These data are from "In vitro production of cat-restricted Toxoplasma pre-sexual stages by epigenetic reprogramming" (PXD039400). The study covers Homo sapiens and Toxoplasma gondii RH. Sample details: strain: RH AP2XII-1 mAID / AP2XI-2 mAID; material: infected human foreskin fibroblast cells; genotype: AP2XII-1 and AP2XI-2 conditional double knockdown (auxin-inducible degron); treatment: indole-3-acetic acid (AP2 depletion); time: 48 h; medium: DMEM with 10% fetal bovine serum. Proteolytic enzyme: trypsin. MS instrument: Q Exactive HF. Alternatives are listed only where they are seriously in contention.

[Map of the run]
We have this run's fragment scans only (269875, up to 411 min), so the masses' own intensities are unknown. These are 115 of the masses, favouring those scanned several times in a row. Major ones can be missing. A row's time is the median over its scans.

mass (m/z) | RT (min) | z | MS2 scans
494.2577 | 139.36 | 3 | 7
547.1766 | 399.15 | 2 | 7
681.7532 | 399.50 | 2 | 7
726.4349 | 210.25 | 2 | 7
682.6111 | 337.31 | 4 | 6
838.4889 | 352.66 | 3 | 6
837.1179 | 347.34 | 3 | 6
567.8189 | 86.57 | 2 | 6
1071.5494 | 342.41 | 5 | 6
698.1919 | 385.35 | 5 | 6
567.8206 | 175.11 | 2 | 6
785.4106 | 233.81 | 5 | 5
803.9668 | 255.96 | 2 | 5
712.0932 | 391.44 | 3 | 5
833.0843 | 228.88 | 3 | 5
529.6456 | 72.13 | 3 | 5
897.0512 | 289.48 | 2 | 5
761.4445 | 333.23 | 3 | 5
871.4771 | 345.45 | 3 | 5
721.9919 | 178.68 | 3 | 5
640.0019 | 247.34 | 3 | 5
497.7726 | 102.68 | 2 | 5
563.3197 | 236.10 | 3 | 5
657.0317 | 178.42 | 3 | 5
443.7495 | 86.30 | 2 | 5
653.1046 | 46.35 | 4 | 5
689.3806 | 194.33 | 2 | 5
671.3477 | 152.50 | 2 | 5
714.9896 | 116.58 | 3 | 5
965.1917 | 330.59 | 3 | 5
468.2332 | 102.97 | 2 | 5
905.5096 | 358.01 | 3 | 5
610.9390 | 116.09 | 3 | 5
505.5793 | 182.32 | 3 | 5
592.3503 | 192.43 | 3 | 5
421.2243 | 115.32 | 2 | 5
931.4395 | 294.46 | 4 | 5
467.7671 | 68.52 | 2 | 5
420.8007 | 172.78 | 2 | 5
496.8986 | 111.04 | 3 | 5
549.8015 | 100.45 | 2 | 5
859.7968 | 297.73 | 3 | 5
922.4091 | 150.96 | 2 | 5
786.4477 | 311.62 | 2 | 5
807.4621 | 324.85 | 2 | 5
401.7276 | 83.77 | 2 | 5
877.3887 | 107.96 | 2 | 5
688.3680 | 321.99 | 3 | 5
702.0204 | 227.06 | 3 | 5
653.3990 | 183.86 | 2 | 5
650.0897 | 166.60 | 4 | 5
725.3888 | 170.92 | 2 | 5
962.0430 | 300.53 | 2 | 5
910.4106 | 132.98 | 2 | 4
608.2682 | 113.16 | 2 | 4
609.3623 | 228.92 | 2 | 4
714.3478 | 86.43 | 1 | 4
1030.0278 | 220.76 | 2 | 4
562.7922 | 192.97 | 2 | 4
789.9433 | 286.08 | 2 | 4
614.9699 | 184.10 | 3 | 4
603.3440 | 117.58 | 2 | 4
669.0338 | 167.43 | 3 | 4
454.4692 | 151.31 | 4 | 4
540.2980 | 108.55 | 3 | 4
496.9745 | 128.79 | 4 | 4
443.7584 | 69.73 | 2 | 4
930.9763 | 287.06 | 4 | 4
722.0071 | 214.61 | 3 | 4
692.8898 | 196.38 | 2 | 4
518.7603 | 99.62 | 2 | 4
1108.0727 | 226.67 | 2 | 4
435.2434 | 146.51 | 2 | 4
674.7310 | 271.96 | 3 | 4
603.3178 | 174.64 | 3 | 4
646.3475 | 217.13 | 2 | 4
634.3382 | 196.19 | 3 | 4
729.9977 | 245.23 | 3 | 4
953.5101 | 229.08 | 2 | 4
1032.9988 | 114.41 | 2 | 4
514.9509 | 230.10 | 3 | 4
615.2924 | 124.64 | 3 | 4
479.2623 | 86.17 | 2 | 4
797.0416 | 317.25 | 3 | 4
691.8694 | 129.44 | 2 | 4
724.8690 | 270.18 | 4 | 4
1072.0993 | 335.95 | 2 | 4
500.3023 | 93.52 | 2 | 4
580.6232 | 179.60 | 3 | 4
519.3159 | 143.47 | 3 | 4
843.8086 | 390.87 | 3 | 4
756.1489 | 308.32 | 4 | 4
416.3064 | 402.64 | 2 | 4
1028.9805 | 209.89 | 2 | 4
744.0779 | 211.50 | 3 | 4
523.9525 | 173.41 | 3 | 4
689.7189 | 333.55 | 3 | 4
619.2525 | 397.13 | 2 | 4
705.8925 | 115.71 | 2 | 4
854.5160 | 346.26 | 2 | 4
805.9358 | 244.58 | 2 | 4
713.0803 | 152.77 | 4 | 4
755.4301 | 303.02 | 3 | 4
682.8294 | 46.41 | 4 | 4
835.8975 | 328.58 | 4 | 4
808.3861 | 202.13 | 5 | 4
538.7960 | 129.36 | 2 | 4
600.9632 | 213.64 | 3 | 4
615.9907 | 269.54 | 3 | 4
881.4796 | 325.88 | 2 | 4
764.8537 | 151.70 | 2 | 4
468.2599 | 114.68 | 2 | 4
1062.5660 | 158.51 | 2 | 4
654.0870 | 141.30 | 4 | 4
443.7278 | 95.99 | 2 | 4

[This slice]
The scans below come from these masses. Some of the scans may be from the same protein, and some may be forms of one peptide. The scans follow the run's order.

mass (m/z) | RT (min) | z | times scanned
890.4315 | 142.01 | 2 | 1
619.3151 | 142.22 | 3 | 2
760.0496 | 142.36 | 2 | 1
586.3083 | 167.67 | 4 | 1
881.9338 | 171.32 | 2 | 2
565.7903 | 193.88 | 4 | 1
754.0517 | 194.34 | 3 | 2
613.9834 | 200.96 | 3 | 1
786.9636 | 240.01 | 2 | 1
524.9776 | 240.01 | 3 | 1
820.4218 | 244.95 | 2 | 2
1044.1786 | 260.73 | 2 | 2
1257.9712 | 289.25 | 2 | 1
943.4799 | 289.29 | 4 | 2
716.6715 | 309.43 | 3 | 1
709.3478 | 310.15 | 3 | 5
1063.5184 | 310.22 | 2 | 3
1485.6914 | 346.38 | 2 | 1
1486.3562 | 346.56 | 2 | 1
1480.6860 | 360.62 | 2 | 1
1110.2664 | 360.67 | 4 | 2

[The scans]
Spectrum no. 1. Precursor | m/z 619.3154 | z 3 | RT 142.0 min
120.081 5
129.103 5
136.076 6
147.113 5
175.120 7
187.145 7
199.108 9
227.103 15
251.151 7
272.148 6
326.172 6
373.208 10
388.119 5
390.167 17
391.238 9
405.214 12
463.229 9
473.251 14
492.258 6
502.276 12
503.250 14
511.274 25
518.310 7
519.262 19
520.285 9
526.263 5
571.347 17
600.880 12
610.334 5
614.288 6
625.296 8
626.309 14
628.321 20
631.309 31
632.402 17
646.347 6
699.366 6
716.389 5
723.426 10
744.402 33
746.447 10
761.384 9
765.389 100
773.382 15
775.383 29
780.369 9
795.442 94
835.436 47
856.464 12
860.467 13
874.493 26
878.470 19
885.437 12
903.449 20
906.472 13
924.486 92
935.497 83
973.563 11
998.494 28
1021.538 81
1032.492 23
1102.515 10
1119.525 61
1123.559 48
Annotation:
147.11	y1 +K
373.21	y3 +PE
625.30	y5 +DH
835.44	y7 +PI
998.49	y8 +Y
129.10	y1-18
492.26	y4-18
136.08	imm. Y
Best hit: NLQEM[Oxidation]ILYPIDHPEK [0.90]
Source protein: Cell division protein CDC48CY (TGVEG_273090, B9PFU8, Toxoplasma gondii)
Likely co-fragmented peptide: LGMGLFVTENR [z=2] - y1 175.12, y6 765.39, y7 878.47, y8 935.50, y10 1123.56

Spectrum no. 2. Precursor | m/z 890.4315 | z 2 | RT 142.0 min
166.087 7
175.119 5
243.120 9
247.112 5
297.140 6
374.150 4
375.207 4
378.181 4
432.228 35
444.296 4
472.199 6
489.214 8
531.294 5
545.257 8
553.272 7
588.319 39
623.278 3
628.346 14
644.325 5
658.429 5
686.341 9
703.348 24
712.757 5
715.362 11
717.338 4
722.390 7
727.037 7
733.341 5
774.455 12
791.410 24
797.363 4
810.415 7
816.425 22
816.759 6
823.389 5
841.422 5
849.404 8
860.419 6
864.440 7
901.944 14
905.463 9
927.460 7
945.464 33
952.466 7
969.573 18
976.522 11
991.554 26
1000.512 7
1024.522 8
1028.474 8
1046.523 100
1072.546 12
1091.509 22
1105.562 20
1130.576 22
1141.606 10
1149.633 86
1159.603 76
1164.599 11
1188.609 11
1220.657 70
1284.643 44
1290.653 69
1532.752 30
Annotation:
375.21	y3 +PMK
432.23	y4 +G
531.29	y5 +V
588.32	y6 +G
703.35	y7 +D
816.43	y8 +I
945.46	y9 +E
1046.52	y10 +T
1159.60	y11 +L
1290.65	y12 +M
1532.75	y14 +NQ
247.11	b2 +VM[Oxidation]
489.21	b4 +NQ
733.34	b6 +ML
927.46	y9-18
1141.61	y11-18
374.15	int. NQM
Best hit: VM[Oxidation]NQMLTEIDGVGPMK picked at isotope +1 [0.99]
Source protein: Cell division protein CDC48CY (TGVEG_273090, B9PFU8, Toxoplasma gondii)

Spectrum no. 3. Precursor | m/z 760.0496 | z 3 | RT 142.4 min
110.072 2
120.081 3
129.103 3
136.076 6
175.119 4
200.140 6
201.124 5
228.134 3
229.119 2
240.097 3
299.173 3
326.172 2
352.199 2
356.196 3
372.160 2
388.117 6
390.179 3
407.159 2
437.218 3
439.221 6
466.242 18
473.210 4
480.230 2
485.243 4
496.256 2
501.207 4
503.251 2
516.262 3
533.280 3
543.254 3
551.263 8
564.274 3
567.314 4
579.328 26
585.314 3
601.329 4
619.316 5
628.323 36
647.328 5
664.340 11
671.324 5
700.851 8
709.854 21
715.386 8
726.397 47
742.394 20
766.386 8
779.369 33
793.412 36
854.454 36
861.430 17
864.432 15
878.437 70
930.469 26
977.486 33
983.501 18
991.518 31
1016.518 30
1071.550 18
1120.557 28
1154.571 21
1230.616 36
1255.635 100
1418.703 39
Annotation:
439.22	y3 +YEK
567.31	y4 +K
793.41	y6 +PE
930.47	y7 +H
1255.64	y10 +PID
628.32	y10^2
1418.70	y11 +Y
709.85	y11^2
766.39	y12^2 +L
228.13	b2 +NL
356.20	b3 +Q
485.24	b4 +E
129.10	y1-18
619.32	y10-18^2
700.85	y11-18^2
200.14	a2
326.17	int. PID
110.07	imm. H
136.08	imm. Y
Best hit: NLQEM[Oxidation]ILYPIDHPEKYEK picked at isotope +2 [0.99]
Source protein: Cell division protein CDC48CY (TGVEG_273090, B9PFU8, Toxoplasma gondii)

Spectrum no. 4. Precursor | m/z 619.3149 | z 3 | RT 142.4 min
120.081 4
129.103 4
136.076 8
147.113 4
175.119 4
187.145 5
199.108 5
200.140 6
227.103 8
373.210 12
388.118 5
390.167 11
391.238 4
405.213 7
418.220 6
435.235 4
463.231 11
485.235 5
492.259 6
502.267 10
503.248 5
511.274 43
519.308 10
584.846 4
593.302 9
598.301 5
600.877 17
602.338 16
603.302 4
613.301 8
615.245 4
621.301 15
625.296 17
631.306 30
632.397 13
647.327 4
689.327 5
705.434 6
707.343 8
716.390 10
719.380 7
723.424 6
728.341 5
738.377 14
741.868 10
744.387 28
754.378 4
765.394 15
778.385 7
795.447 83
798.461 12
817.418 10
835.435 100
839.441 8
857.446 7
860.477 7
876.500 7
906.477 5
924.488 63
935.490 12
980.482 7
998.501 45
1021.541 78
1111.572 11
The same precursor as scan 1 and at about the same time. The peaks in common include scan 1's y1, y3, y5, y7 and y8.
Annotation:
147.11	y1 +K
373.21	y3 +PE
625.30	y5 +DH
738.38	y6 +I
835.44	y7 +P
418.22	y7^2
998.50	y8 +Y
1111.57	y9 +L
485.24	b4
129.10	y1-18
492.26	y4-18
817.42	y7-18
980.48	y8-18
741.87	y12-18^2
615.25	b5-17
200.14	a2
463.23	int. PIDH
689.33	int. PIDHPE
136.08	imm. Y
Best hit: NLQEM[Oxidation]ILYPIDHPEK [0.99]
Source protein: Cell division protein CDC48CY (TGVEG_273090, B9PFU8, Toxoplasma gondii)

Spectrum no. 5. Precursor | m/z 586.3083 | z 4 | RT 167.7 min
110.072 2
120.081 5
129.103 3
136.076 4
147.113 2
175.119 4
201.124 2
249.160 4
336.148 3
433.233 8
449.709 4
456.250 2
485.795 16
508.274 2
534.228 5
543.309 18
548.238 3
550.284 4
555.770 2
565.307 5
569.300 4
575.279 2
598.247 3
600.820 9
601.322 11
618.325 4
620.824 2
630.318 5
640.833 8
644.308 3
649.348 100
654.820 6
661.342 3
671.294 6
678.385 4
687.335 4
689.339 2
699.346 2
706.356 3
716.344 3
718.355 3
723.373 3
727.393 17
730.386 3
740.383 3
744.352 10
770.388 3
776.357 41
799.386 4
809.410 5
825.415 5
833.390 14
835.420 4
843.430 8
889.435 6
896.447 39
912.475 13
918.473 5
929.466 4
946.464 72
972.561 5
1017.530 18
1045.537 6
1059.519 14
Annotation:
175.12	y1 +R
485.80	y8^2
543.31	y9^2 +D
600.82	y10^2 +D
649.35	y11^2 +P
433.23	y11^3
727.39	y13^2 +GV
776.36	b6
889.44	b7 +I
946.46	b8 +G
1045.54	b9 +V
723.37	b19^3
640.83	y11-17^2
644.31	b5-17
918.47	a8
120.08	imm. F
601.32	y10^2 M+1
Best hit: FDREIDIGVPDDNGRLEILR [0.99]
Source protein: Cell division protein CDC48CY (TGVEG_273090, B9PFU8, Toxoplasma gondii)

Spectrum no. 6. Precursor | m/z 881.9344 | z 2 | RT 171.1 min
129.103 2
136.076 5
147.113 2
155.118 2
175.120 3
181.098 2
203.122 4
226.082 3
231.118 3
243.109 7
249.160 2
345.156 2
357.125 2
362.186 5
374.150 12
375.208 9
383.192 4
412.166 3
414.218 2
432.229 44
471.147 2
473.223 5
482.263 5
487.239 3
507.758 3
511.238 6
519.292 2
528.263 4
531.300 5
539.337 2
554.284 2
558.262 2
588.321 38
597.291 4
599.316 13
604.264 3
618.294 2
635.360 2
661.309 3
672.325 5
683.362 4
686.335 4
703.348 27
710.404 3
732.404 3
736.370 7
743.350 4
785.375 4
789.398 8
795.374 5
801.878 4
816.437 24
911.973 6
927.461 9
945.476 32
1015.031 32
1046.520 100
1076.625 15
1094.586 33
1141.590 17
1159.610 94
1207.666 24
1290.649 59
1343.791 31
Annotation:
147.11	y1 +K
375.21	y3 +PM
432.23	y4 +G
531.30	y5 +V
588.32	y6 +G
703.35	y7 +D
816.44	y8 +I
945.48	y9 +E
1046.52	y10 +T
1159.61	y11 +L
1290.65	y12 +M
231.12	b2 +VM
345.16	b3 +N
473.22	b4 +Q
604.26	b5 +M
129.10	y1-18
414.22	y4-18
927.46	y9-18
1141.59	y11-18
203.12	a2
243.11	int. NQ
374.15	int. MNQ
487.24	int. NQML
Best hit: VMNQMLTEIDGVGPMK [0.99]
Source protein: Cell division protein CDC48CY (TGVEG_273090, B9PFU8, Toxoplasma gondii)

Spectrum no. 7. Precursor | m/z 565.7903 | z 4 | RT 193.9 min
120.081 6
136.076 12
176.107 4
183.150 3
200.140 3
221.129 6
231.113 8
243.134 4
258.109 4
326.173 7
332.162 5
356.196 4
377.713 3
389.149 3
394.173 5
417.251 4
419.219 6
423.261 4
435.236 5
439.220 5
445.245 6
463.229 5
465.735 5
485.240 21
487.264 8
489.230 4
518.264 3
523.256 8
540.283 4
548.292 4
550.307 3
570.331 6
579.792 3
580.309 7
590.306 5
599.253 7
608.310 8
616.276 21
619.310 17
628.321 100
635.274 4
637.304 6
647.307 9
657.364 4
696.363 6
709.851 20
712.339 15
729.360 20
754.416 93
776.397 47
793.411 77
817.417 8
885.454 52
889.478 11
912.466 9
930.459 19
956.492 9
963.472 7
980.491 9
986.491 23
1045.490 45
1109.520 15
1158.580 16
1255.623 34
Annotation:
439.22	y3 +YEK
696.36	y5 +EK
793.41	y6 +P
930.46	y7 +H
465.74	y7^2
1045.49	y8 +D
523.26	y8^2
1158.58	y9 +I
579.79	y9^2
1255.62	y10 +P
628.32	y10^2
419.22	y10^3
709.85	y11^2 +Y
356.20	b3 +NLQ
485.24	b4 +E
616.28	b5 +M
729.36	b6 +I
776.40	y6-17
912.47	y7-18
619.31	y10-18^2
599.25	b5-17
712.34	b6-17
200.14	a2
258.11	int. QE
326.17	int. PID
389.15	int. QEM
463.23	int. PIDH
518.26	int. PEKY
647.31	int. PEKYE
136.08	imm. Y
Best hit: NLQEMILYPIDHPEKYEK [0.99]
Source protein: Cell division protein CDC48CY (TGVEG_273090, B9PFU8, Toxoplasma gondii)

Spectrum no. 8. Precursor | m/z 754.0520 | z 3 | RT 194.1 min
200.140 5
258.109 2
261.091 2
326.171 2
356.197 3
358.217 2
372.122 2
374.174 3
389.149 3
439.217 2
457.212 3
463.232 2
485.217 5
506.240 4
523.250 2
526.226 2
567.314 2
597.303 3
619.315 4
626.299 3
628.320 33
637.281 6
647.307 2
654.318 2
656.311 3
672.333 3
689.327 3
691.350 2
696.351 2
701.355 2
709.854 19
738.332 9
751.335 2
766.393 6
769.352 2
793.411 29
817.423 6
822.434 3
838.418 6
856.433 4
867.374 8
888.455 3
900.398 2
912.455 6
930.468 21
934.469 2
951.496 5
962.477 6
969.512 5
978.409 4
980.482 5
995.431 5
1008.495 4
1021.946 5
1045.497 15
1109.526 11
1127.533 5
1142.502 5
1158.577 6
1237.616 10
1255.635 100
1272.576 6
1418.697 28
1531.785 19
Same neutral mass as scan 7, in a different charge state and at about the same time. Recurring here: that scan's y6, y7, y8, y8^2, y9, y10, y10^2 and y11^2.
Annotation:
439.22	y3 +YEK
567.31	y4 +K
696.35	y5 +E
793.41	y6 +P
930.47	y7 +H
1045.50	y8 +D
523.25	y8^2
1158.58	y9 +I
1255.64	y10 +P
628.32	y10^2
1418.70	y11 +Y
709.85	y11^2
1531.79	y12 +L
766.39	y12^2
888.46	y14^2 +MI
356.20	b3 +NLQ
912.46	y7-18
1237.62	y10-18
619.32	y10-18^2
1008.50	y16-17^2
838.42	b14-18^2
200.14	a2
258.11	int. QE
261.09	int. EM
326.17	int. PID
358.22	int. MIL
374.17	int. EMI
389.15	int. QEM
463.23	int. PIDH
647.31	int. PEKYE
689.33	int. PIDHPE
Best hit: NLQEMILYPIDHPEKYEK [0.99]
Source protein: Cell division protein CDC48CY (TGVEG_273090, B9PFU8, Toxoplasma gondii)

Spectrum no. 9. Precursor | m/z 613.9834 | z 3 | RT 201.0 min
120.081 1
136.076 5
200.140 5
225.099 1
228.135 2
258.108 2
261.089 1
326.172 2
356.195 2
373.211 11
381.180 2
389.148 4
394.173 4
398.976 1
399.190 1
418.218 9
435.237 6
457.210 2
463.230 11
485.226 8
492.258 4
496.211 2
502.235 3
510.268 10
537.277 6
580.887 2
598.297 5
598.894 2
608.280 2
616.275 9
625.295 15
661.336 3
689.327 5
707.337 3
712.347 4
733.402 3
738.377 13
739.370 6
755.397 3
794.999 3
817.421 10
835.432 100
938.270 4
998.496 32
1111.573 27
Compared with scan 4, the neutral mass is about 15.99 Da lighter. The peaks in common include scan 4's y3, y5, y6, y7, y7^2, y8 and y9.
Annotation:
373.21	y3 +PEK
510.27	y4 +H
625.30	y5 +D
738.38	y6 +I
835.43	y7 +P
418.22	y7^2
998.50	y8 +Y
1111.57	y9 +L
228.14	b2 +NL
356.20	b3 +Q
616.28	b5 +EM
492.26	y4-18
608.28	y5-17
817.42	y7-18
712.35	b6-17
200.14	a2
258.11	int. QE
261.09	int. EM
326.17	int. PID
389.15	int. QEM
463.23	int. PIDH
502.24	int. LQEM
689.33	int. PIDHPE
136.08	imm. Y
Best hit: NLQEMILYPIDHPEK [0.99]
Source protein: Cell division protein CDC48CY (TGVEG_273090, B9PFU8, Toxoplasma gondii)

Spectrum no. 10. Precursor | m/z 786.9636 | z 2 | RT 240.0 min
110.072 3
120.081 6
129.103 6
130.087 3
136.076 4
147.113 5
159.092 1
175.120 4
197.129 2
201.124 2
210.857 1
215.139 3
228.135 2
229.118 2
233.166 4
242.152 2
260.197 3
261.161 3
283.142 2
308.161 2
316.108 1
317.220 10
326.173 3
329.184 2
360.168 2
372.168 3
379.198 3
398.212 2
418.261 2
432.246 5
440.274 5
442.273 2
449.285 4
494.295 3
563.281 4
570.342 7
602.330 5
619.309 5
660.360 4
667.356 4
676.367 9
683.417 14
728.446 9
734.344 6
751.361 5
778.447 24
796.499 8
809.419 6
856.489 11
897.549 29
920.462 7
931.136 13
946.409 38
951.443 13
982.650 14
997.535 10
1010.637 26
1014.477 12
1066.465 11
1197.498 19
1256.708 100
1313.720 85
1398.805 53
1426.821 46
Annotation:
147.11	y1 +K
260.20	y2 +L
317.22	y3 +G
432.25	y4 +D
563.28	y5 +M
676.37	y6 +L
442.27	b4
570.34	b5 +Q
683.42	b6 +L
796.50	b7 +L
897.55	b8 +T
449.29	b8^2
1010.64	b9 +L
1256.71	b11 +MD
1313.72	b12 +G
1426.82	b13 +L
129.10	y1-18
130.09	y1-17
1398.81	y13-18
440.27	b8-18^2
778.45	precursor-17^2
197.13	int. LT-18
215.14	int. LT
242.15	int. QL
329.18	int. SQL
Best hit: RVVSQLLTLMDGLK [0.99]
Source protein: Cell division protein CDC48CY (TGVEG_273090, B9PFU8, Toxoplasma gondii)

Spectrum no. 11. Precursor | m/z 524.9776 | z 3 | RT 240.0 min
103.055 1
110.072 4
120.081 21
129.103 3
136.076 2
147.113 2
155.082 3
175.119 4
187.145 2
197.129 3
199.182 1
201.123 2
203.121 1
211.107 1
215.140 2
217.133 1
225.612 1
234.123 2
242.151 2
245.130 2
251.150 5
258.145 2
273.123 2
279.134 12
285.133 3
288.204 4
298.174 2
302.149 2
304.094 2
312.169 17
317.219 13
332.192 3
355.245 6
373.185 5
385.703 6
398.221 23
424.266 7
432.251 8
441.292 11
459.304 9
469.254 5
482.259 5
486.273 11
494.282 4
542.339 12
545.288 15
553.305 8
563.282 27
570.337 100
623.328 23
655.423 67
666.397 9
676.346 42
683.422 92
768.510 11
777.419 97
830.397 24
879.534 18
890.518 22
The same neutral mass as scan 10, at another charge and at about the same time. The peaks in common include scan 10's b5, b6, y1, y3, y4 and y5.
Annotation:
147.11	y1 +K
317.22	y3 +GL
432.25	y4 +D
563.28	y5 +M
777.42	y7 +TL
355.25	b3 +RVV
570.34	b5 +SQ
683.42	b6 +L
129.10	y1-18
424.27	b4-18
553.31	b5-17
666.40	b6-17
542.34	a5
655.42	a6
187.15	int. LT-28
197.13	int. LT-18
215.14	int. LT
242.15	int. QL
245.13	int. LM
304.09	int. MDG
Best hit: RVVSQLLTLMDGLK [0.99]
Source protein: Cell division protein CDC48CY (TGVEG_273090, B9PFU8, Toxoplasma gondii)

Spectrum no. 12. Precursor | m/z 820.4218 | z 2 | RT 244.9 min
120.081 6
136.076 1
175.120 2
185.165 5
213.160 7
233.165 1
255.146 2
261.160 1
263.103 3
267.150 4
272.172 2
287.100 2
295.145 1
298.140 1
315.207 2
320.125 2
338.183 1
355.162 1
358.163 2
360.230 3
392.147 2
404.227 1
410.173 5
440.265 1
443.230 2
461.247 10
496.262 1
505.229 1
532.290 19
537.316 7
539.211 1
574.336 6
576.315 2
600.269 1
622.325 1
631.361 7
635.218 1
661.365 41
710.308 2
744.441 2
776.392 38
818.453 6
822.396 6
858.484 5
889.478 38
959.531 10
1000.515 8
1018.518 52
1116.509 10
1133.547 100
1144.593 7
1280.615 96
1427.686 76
Annotation:
175.12	y1 +R
404.23	y3 +TQ
461.25	y4 +G
574.34	y5 +I
661.37	y6 +S
776.39	y7 +D
889.48	y8 +L
1018.52	y9 +E
1133.55	y10 +D
1280.62	y11 +F
1427.69	y12 +F
213.16	b2 +VL
360.23	b3 +F
622.33	b5 +FD
1000.52	y9-18
185.17	a2
233.17	int. LF-28
261.16	int. LF
263.10	int. FD
267.15	int. FF-28
295.15	int. FF
358.16	int. DEL
392.15	int. FDE
410.17	int. FFD
505.23	int. FDEL
539.21	int. FFDE
120.08	imm. F
Best hit: VLFFDELDSIGTQR [0.99]
Source protein: Cell division protein CDC48CY (TGVEG_273090, B9PFU8, Toxoplasma gondii)

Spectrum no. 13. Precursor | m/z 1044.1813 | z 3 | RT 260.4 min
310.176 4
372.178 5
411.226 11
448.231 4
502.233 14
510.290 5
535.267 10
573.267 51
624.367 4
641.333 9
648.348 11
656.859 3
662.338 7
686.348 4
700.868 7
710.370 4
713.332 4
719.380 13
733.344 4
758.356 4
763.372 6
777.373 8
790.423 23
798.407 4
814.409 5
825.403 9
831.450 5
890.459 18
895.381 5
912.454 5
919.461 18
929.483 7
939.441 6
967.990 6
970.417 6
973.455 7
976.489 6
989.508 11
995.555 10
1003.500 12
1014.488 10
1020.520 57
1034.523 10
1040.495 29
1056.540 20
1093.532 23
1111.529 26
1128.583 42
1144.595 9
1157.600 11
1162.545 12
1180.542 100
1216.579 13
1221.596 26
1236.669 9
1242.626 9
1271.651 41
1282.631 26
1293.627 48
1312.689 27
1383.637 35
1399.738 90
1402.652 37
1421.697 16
Annotation:
448.23	y3 +C[Carbamidomethyl]IR
535.27	y4 +S
648.35	y5 +L
719.38	y6 +A
790.42	y7 +A
919.46	y8 +E
1020.52	y9 +T
1180.54	y10 +C[Carbamidomethyl]
1293.63	y11 +L
1421.70	y12 +Q
372.18	b3 +LEE
1282.63	b12
763.37	b15^2 +GAD
1003.50	y9-17
1162.55	y10-18
825.40	b8-17
Best hit: LEELAANTHGFVGADLAQLC[Carbamidomethyl]TEAALSC[Carbamidomethyl]IR [0.90]
Source protein: Cell division protein CDC48CY (TGVEG_273090, B9PFU8, Toxoplasma gondii)

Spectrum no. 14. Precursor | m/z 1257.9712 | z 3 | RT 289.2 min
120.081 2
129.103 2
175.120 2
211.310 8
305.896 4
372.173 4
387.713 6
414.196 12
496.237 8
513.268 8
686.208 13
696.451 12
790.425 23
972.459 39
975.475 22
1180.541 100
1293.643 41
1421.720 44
Annotation:
175.12	y1 +R
790.43	y7
1180.54	y10 +C[Carbamidomethyl]TE
1293.64	y11 +L
414.20	b4
513.27	b5 +V
496.24	b5-17
120.08	imm. F
Best hit: LANDVKLEELAANTHGFVGADLAQLC[Carbamidomethyl]TEAALSC[Carbamidomethyl]IR picked at isotope +1 [0.55]; alternatively something else [0.45]
Source protein: Cell division protein CDC48CY (TGVEG_273090, B9PFU8, Toxoplasma gondii), if the peptide is right

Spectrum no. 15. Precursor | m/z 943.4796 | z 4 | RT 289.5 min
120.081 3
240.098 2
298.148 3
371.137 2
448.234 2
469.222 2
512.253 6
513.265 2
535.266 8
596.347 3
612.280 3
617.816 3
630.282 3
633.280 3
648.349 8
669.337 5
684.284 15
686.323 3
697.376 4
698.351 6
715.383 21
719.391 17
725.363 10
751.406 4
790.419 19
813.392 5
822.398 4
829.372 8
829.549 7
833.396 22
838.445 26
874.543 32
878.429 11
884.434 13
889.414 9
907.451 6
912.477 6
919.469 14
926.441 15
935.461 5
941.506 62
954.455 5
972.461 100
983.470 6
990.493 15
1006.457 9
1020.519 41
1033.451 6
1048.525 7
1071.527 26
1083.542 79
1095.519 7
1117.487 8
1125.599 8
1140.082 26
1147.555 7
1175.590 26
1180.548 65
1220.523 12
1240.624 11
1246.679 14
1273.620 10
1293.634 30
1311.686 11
Compared with scan 13, the neutral mass is about 640.37 Da heavier. Recurring here: that scan's y4, y5, y6, y7, y8, y9, y10 and y11. Moved by the same mass, divided by the ion's charge: scan 13's b15^2 to 1083.54 (b21^2 here).
Annotation:
448.23	y3 +C[Carbamidomethyl]IR
535.27	y4 +S
648.35	y5 +L
719.39	y6 +A
790.42	y7 +A
919.47	y8 +E
1020.52	y9 +T
1180.55	y10 +C[Carbamidomethyl]
1293.63	y11 +L
513.27	b5
1125.60	b10
912.48	b17^2
1083.54	b21^2
1140.08	b22^2 +L
1175.59	b23^2 +A
120.08	imm. F
Best hit: LANDVKLEELAANTHGFVGADLAQLC[Carbamidomethyl]TEAALSC[Carbamidomethyl]IR [0.90]
Source protein: Cell division protein CDC48CY (TGVEG_273090, B9PFU8, Toxoplasma gondii)

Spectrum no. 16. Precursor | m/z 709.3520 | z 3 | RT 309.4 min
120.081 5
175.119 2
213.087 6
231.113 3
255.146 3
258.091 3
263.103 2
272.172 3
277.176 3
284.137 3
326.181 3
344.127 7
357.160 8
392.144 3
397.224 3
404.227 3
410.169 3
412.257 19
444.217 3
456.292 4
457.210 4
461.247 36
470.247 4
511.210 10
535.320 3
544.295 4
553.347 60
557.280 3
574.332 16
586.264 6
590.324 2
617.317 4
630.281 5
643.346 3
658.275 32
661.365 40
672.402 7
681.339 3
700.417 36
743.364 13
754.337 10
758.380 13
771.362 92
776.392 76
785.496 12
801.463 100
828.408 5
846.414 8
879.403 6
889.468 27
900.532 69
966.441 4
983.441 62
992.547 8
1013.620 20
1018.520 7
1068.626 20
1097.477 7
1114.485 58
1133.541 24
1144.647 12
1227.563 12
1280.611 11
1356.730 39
Relative to scan 12, the neutral mass is about 486.21 Da heavier. Recurring here: scan 12's y4, y5, y6, y7, y8, y9, y10 and y11.
Annotation:
175.12	y1 +R
404.23	y3 +TQ
461.25	y4 +G
574.33	y5 +I
661.37	y6 +S
776.39	y7 +D
889.47	y8 +L
1018.52	y9 +E
1133.54	y10 +D
1280.61	y11 +F
586.26	b6
846.41	b8 +LF
444.22	y4-17
643.35	y6-18
758.38	y7-18
681.34	b7-18
828.41	b8-18
357.16	int. PC[Carbamidomethyl]V
392.14	int. FDE
410.17	int. FFD
470.25	int. PC[Carbamidomethyl]VL
617.32	int. PC[Carbamidomethyl]VLF
120.08	imm. F
Best hit: AASPC[Carbamidomethyl]VLFFDELDSIGTQR [0.90]
Source protein: Cell division protein CDC48CY (TGVEG_273090, B9PFU8, Toxoplasma gondii)
Likely co-fragmented peptide: HMQNFIPDMLVTFPLAPR [z=3] - y2 272.17, y4 456.29, b4 511.21, y5 553.35, b5 658.28, y6 700.42, b6 771.36, y7 801.46, y8 900.53, b8 983.44, y9 1013.62, b9 1114.49, b10 1227.56, y12 1356.73

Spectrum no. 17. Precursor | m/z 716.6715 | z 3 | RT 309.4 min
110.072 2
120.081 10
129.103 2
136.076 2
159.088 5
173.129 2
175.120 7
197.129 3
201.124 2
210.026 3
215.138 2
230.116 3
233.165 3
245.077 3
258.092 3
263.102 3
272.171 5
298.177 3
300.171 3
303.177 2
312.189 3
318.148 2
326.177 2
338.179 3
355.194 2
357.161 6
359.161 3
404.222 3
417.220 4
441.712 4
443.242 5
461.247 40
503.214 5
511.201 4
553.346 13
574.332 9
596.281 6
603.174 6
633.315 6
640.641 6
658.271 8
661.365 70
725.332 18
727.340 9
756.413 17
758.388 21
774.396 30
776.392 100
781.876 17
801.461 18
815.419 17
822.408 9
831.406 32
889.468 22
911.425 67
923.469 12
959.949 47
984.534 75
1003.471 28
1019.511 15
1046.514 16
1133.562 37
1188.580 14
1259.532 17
Against scan 16, this peptide measures about 21.96 Da heavier. Recurring here: scan 16's y1, y3, y4, y5, y6, y7 and y8.
Annotation:
175.12	y1 +R
303.18	y2 +Q
404.22	y3 +T
461.25	y4 +G
574.33	y5 +I
661.37	y6 +S
776.39	y7 +D
889.47	y8 +L
725.33	y12^2
781.88	y13^2 +L
831.41	y14^2 +V
911.43	y15^2 +C[Carbamidomethyl]
959.95	y16^2 +P
1003.47	y17^2 +S
230.12	b3 +AAS
1259.53	b11
443.24	y4-18
758.39	y7-18
822.41	y14-18^2
173.13	int. SI-28
201.12	int. SI
258.09	int. PC[Carbamidomethyl]
357.16	int. PC[Carbamidomethyl]V
120.08	imm. F
Best hit: AASPC[Carbamidomethyl]VLFFDELDSIGTQR plus a sodium ion in place of a proton (+21.982 Da), site not determined [0.90]
Source protein: Cell division protein CDC48CY (TGVEG_273090, B9PFU8, Toxoplasma gondii)

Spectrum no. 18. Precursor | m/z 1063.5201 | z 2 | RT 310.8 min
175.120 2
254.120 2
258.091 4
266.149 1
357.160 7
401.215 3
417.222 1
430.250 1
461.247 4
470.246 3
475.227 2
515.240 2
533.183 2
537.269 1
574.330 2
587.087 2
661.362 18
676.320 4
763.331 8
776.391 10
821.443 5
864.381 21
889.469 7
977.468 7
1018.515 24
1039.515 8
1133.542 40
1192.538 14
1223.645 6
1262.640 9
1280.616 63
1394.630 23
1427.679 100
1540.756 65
Same neutral mass as scan 16, at another charge. Recurring here: that scan's y4, y5, y6, y7, y8, y9, y10 and y11.
Annotation:
175.12	y1 +R
461.25	y4 +GTQ
574.33	y5 +I
661.36	y6 +S
776.39	y7 +D
889.47	y8 +L
1018.52	y9 +E
1133.54	y10 +D
1280.62	y11 +F
1427.68	y12 +F
1540.76	y13 +L
258.09	int. PC[Carbamidomethyl]
357.16	int. PC[Carbamidomethyl]V
470.25	int. PC[Carbamidomethyl]VL
Best hit: AASPC[Carbamidomethyl]VLFFDELDSIGTQR [0.99]
Source protein: Cell division protein CDC48CY (TGVEG_273090, B9PFU8, Toxoplasma gondii)

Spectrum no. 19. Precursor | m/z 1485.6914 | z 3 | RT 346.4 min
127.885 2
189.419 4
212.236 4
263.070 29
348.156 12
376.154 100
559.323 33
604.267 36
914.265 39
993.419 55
Annotation:
559.32	y5
993.42	y8 +C[Carbamidomethyl]C[Carbamidomethyl]N
263.07	b2 +M[Oxidation]D
376.15	b3 +L
604.27	b5 +ID
348.16	a3
Best hit: M[Oxidation]DLIDLEDDTIDAQVLNSMAVTQEHFTSALQC[Carbamidomethyl]C[Carbamidomethyl]NPSSLR picked at isotope +1 [0.55]; alternatively something else [0.45]
Source protein: Cell division protein CDC48CY (TGVEG_273090, B9PFU8, Toxoplasma gondii), if the peptide is right

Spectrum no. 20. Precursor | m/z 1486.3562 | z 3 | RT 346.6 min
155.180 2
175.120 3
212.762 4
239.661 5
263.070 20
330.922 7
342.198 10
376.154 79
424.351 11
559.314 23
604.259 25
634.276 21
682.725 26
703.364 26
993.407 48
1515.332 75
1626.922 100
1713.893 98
Annotation:
175.12	y1 +R
559.31	y5
993.41	y8 +C[Carbamidomethyl]C[Carbamidomethyl]N
263.07	b2 +M[Oxidation]D
376.15	b3 +L
604.26	b5 +ID
Best hit: M[Oxidation]DLIDLEDDTIDAQVLNSMAVTQEHFTSALQC[Carbamidomethyl]C[Carbamidomethyl]NPSSLR picked at isotope +3 [0.55]; alternatively something else [0.45]
Source protein: Cell division protein CDC48CY (TGVEG_273090, B9PFU8, Toxoplasma gondii), if the peptide is right

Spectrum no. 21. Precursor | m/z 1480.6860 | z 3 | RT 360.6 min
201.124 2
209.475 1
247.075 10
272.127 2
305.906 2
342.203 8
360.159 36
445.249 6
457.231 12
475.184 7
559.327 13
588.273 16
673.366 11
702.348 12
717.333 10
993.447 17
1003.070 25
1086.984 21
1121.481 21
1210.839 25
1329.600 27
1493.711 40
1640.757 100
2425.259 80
Annotation:
559.33	y5
673.37	y6 +N
1121.48	y9 +QC[Carbamidomethyl]C[Carbamidomethyl]
1640.76	y14
247.08	b2 +MD
360.16	b3 +L
588.27	b5 +ID
201.12	int. VT
272.13	int. PSS
342.20	int. DLI
457.23	int. DLID
Best hit: MDLIDLEDDTIDAQVLNSMAVTQEHFTSALQC[Carbamidomethyl]C[Carbamidomethyl]NPSSLR picked at isotope +2 [0.45]; alternatively MDLIDLEDDTIDAQVLN[Deamidated]SMAVTQEHFTSALQC[Carbamidomethyl]C[Carbamidomethyl]NPSSLR picked at isotope +1 [0.10]; alternatively something else [0.45]
Deamidation and a 13C precursor both add about 1 Da.
Source protein: Cell division protein CDC48CY (TGVEG_273090, B9PFU8, Toxoplasma gondii), if the peptide is right

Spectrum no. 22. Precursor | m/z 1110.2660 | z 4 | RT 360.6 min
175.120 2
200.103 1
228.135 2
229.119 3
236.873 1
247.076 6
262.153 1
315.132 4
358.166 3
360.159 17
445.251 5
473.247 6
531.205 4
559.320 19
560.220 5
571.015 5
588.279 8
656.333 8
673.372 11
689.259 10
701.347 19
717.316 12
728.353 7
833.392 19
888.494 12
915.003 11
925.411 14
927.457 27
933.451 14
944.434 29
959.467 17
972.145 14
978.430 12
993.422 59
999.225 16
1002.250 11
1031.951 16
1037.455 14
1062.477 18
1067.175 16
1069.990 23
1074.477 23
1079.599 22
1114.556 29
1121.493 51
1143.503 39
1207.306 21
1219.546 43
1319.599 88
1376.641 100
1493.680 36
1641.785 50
Annotation:
175.12	y1 +R
559.32	y5
673.37	y6 +N
833.39	y7 +C[Carbamidomethyl]
993.42	y8 +C[Carbamidomethyl]
1121.49	y9 +Q
1493.68	y13
1319.60	y23^2
247.08	b2 +MD
360.16	b3 +L
473.25	b4 +I
588.28	b5 +D
701.35	b6 +L
656.33	y6-17
1143.50	b10-18
445.25	a4
315.13	int. DAQ
Best hit: MDLIDLEDDTIDAQVLNSMAVTQEHFTSALQC[Carbamidomethyl]C[Carbamidomethyl]NPSSLR [0.90]
Source protein: Cell division protein CDC48CY (TGVEG_273090, B9PFU8, Toxoplasma gondii)

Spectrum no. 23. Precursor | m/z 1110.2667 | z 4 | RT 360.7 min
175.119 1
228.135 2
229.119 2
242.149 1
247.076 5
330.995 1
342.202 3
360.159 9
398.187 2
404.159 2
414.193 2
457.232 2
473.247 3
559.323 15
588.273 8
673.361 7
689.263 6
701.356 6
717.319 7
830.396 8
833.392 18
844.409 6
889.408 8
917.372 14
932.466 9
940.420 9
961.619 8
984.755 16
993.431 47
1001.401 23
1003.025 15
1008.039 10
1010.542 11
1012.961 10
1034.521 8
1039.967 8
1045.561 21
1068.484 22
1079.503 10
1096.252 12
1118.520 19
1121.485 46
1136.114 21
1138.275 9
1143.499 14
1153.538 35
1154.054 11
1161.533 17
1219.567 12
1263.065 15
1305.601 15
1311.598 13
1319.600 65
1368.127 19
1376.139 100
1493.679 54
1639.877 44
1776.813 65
The same precursor as scan 22 and at about the same time. The peaks in common include that scan's y1, y5, y6, y7, y8, y9, y13 and y23^2.
Annotation:
175.12	y1 +R
559.32	y5
673.36	y6 +N
833.39	y7 +C[Carbamidomethyl]
993.43	y8 +C[Carbamidomethyl]
1121.49	y9 +Q
1305.60	y11 +AL
1493.68	y13 +TS
889.41	y15^2 +HF
1068.48	y18^2 +TQE
1153.54	y20^2 +AV
1319.60	y23^2 +NSM
1376.14	y24^2 +L
247.08	b2 +MD
360.16	b3 +L
473.25	b4 +I
588.27	b5 +D
701.36	b6 +L
830.40	b7 +E
1143.50	b10-18
228.14	int. QV
229.12	int. DL
242.15	int. LQ
342.20	int. DLI
404.16	int. NSMA
457.23	int. DLID
Best hit: MDLIDLEDDTIDAQVLNSMAVTQEHFTSALQC[Carbamidomethyl]C[Carbamidomethyl]NPSSLR [0.99]
Source protein: Cell division protein CDC48CY (TGVEG_273090, B9PFU8, Toxoplasma gondii)

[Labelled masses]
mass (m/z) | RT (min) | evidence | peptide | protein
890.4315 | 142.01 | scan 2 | VM[Oxidation]NQMLTEIDGVGPMK picked at isotope +1 | Cell division protein CDC48CY (B9PFU8)
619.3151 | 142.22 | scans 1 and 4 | NLQEM[Oxidation]ILYPIDHPEK | Cell division protein CDC48CY (B9PFU8)
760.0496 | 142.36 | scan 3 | NLQEM[Oxidation]ILYPIDHPEKYEK picked at isotope +2 | Cell division protein CDC48CY (B9PFU8)
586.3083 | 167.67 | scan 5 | FDREIDIGVPDDNGRLEILR | Cell division protein CDC48CY (B9PFU8)
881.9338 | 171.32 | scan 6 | VMNQMLTEIDGVGPMK | Cell division protein CDC48CY (B9PFU8)
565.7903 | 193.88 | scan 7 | NLQEMILYPIDHPEKYEK | Cell division protein CDC48CY (B9PFU8)
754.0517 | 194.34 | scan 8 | NLQEMILYPIDHPEKYEK | Cell division protein CDC48CY (B9PFU8)
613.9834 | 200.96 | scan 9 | NLQEMILYPIDHPEK | Cell division protein CDC48CY (B9PFU8)
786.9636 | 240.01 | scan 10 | RVVSQLLTLMDGLK | Cell division protein CDC48CY (B9PFU8)
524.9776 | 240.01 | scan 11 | RVVSQLLTLMDGLK | Cell division protein CDC48CY (B9PFU8)
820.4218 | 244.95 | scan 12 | VLFFDELDSIGTQR | Cell division protein CDC48CY (B9PFU8)
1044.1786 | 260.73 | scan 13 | LEELAANTHGFVGADLAQLC[Carbamidomethyl]TEAALSC[Carbamidomethyl]IR | Cell division protein CDC48CY (B9PFU8)
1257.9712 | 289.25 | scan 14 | LANDVKLEELAANTHGFVGADLAQLC[Carbamidomethyl]TEAALSC[Carbamidomethyl]IR picked at isotope +1 (uncertain) | Cell division protein CDC48CY (B9PFU8), if the peptide is right
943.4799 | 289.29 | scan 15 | LANDVKLEELAANTHGFVGADLAQLC[Carbamidomethyl]TEAALSC[Carbamidomethyl]IR | Cell division protein CDC48CY (B9PFU8)
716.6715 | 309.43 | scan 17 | AASPC[Carbamidomethyl]VLFFDELDSIGTQR plus a sodium ion in place of a proton (+21.982 Da), site not determined | Cell division protein CDC48CY (B9PFU8)
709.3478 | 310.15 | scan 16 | AASPC[Carbamidomethyl]VLFFDELDSIGTQR | Cell division protein CDC48CY (B9PFU8)
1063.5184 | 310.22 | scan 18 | AASPC[Carbamidomethyl]VLFFDELDSIGTQR | Cell division protein CDC48CY (B9PFU8)
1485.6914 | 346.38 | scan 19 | M[Oxidation]DLIDLEDDTIDAQVLNSMAVTQEHFTSALQC[Carbamidomethyl]C[Carbamidomethyl]NPSSLR picked at isotope +1 (uncertain) | Cell division protein CDC48CY (B9PFU8), if the peptide is right
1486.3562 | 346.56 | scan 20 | M[Oxidation]DLIDLEDDTIDAQVLNSMAVTQEHFTSALQC[Carbamidomethyl]C[Carbamidomethyl]NPSSLR picked at isotope +3 (uncertain) | Cell division protein CDC48CY (B9PFU8), if the peptide is right
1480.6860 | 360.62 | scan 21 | MDLIDLEDDTIDAQVLNSMAVTQEHFTSALQC[Carbamidomethyl]C[Carbamidomethyl]NPSSLR picked at isotope +2 (only a guess) | Cell division protein CDC48CY (B9PFU8), if the peptide is right
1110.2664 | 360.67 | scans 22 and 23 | MDLIDLEDDTIDAQVLNSMAVTQEHFTSALQC[Carbamidomethyl]C[Carbamidomethyl]NPSSLR | Cell division protein CDC48CY (B9PFU8)

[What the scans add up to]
- Scans 1, 2, 3, 4, 5, 6, 7, 8, 9, 10, 11, 12, 13, 15, 16, 17, 18, 22 and 23: 10 peptides of Cell division protein CDC48CY (TGVEG_273090, B9PFU8, Toxoplasma gondii). These scans cover residues 329-342, 369-388, 396-430, 433-471, 494-511, 574-592 and 606-621 of its 811 residues. Scans 14, 19, 20 and 21 may belong here too.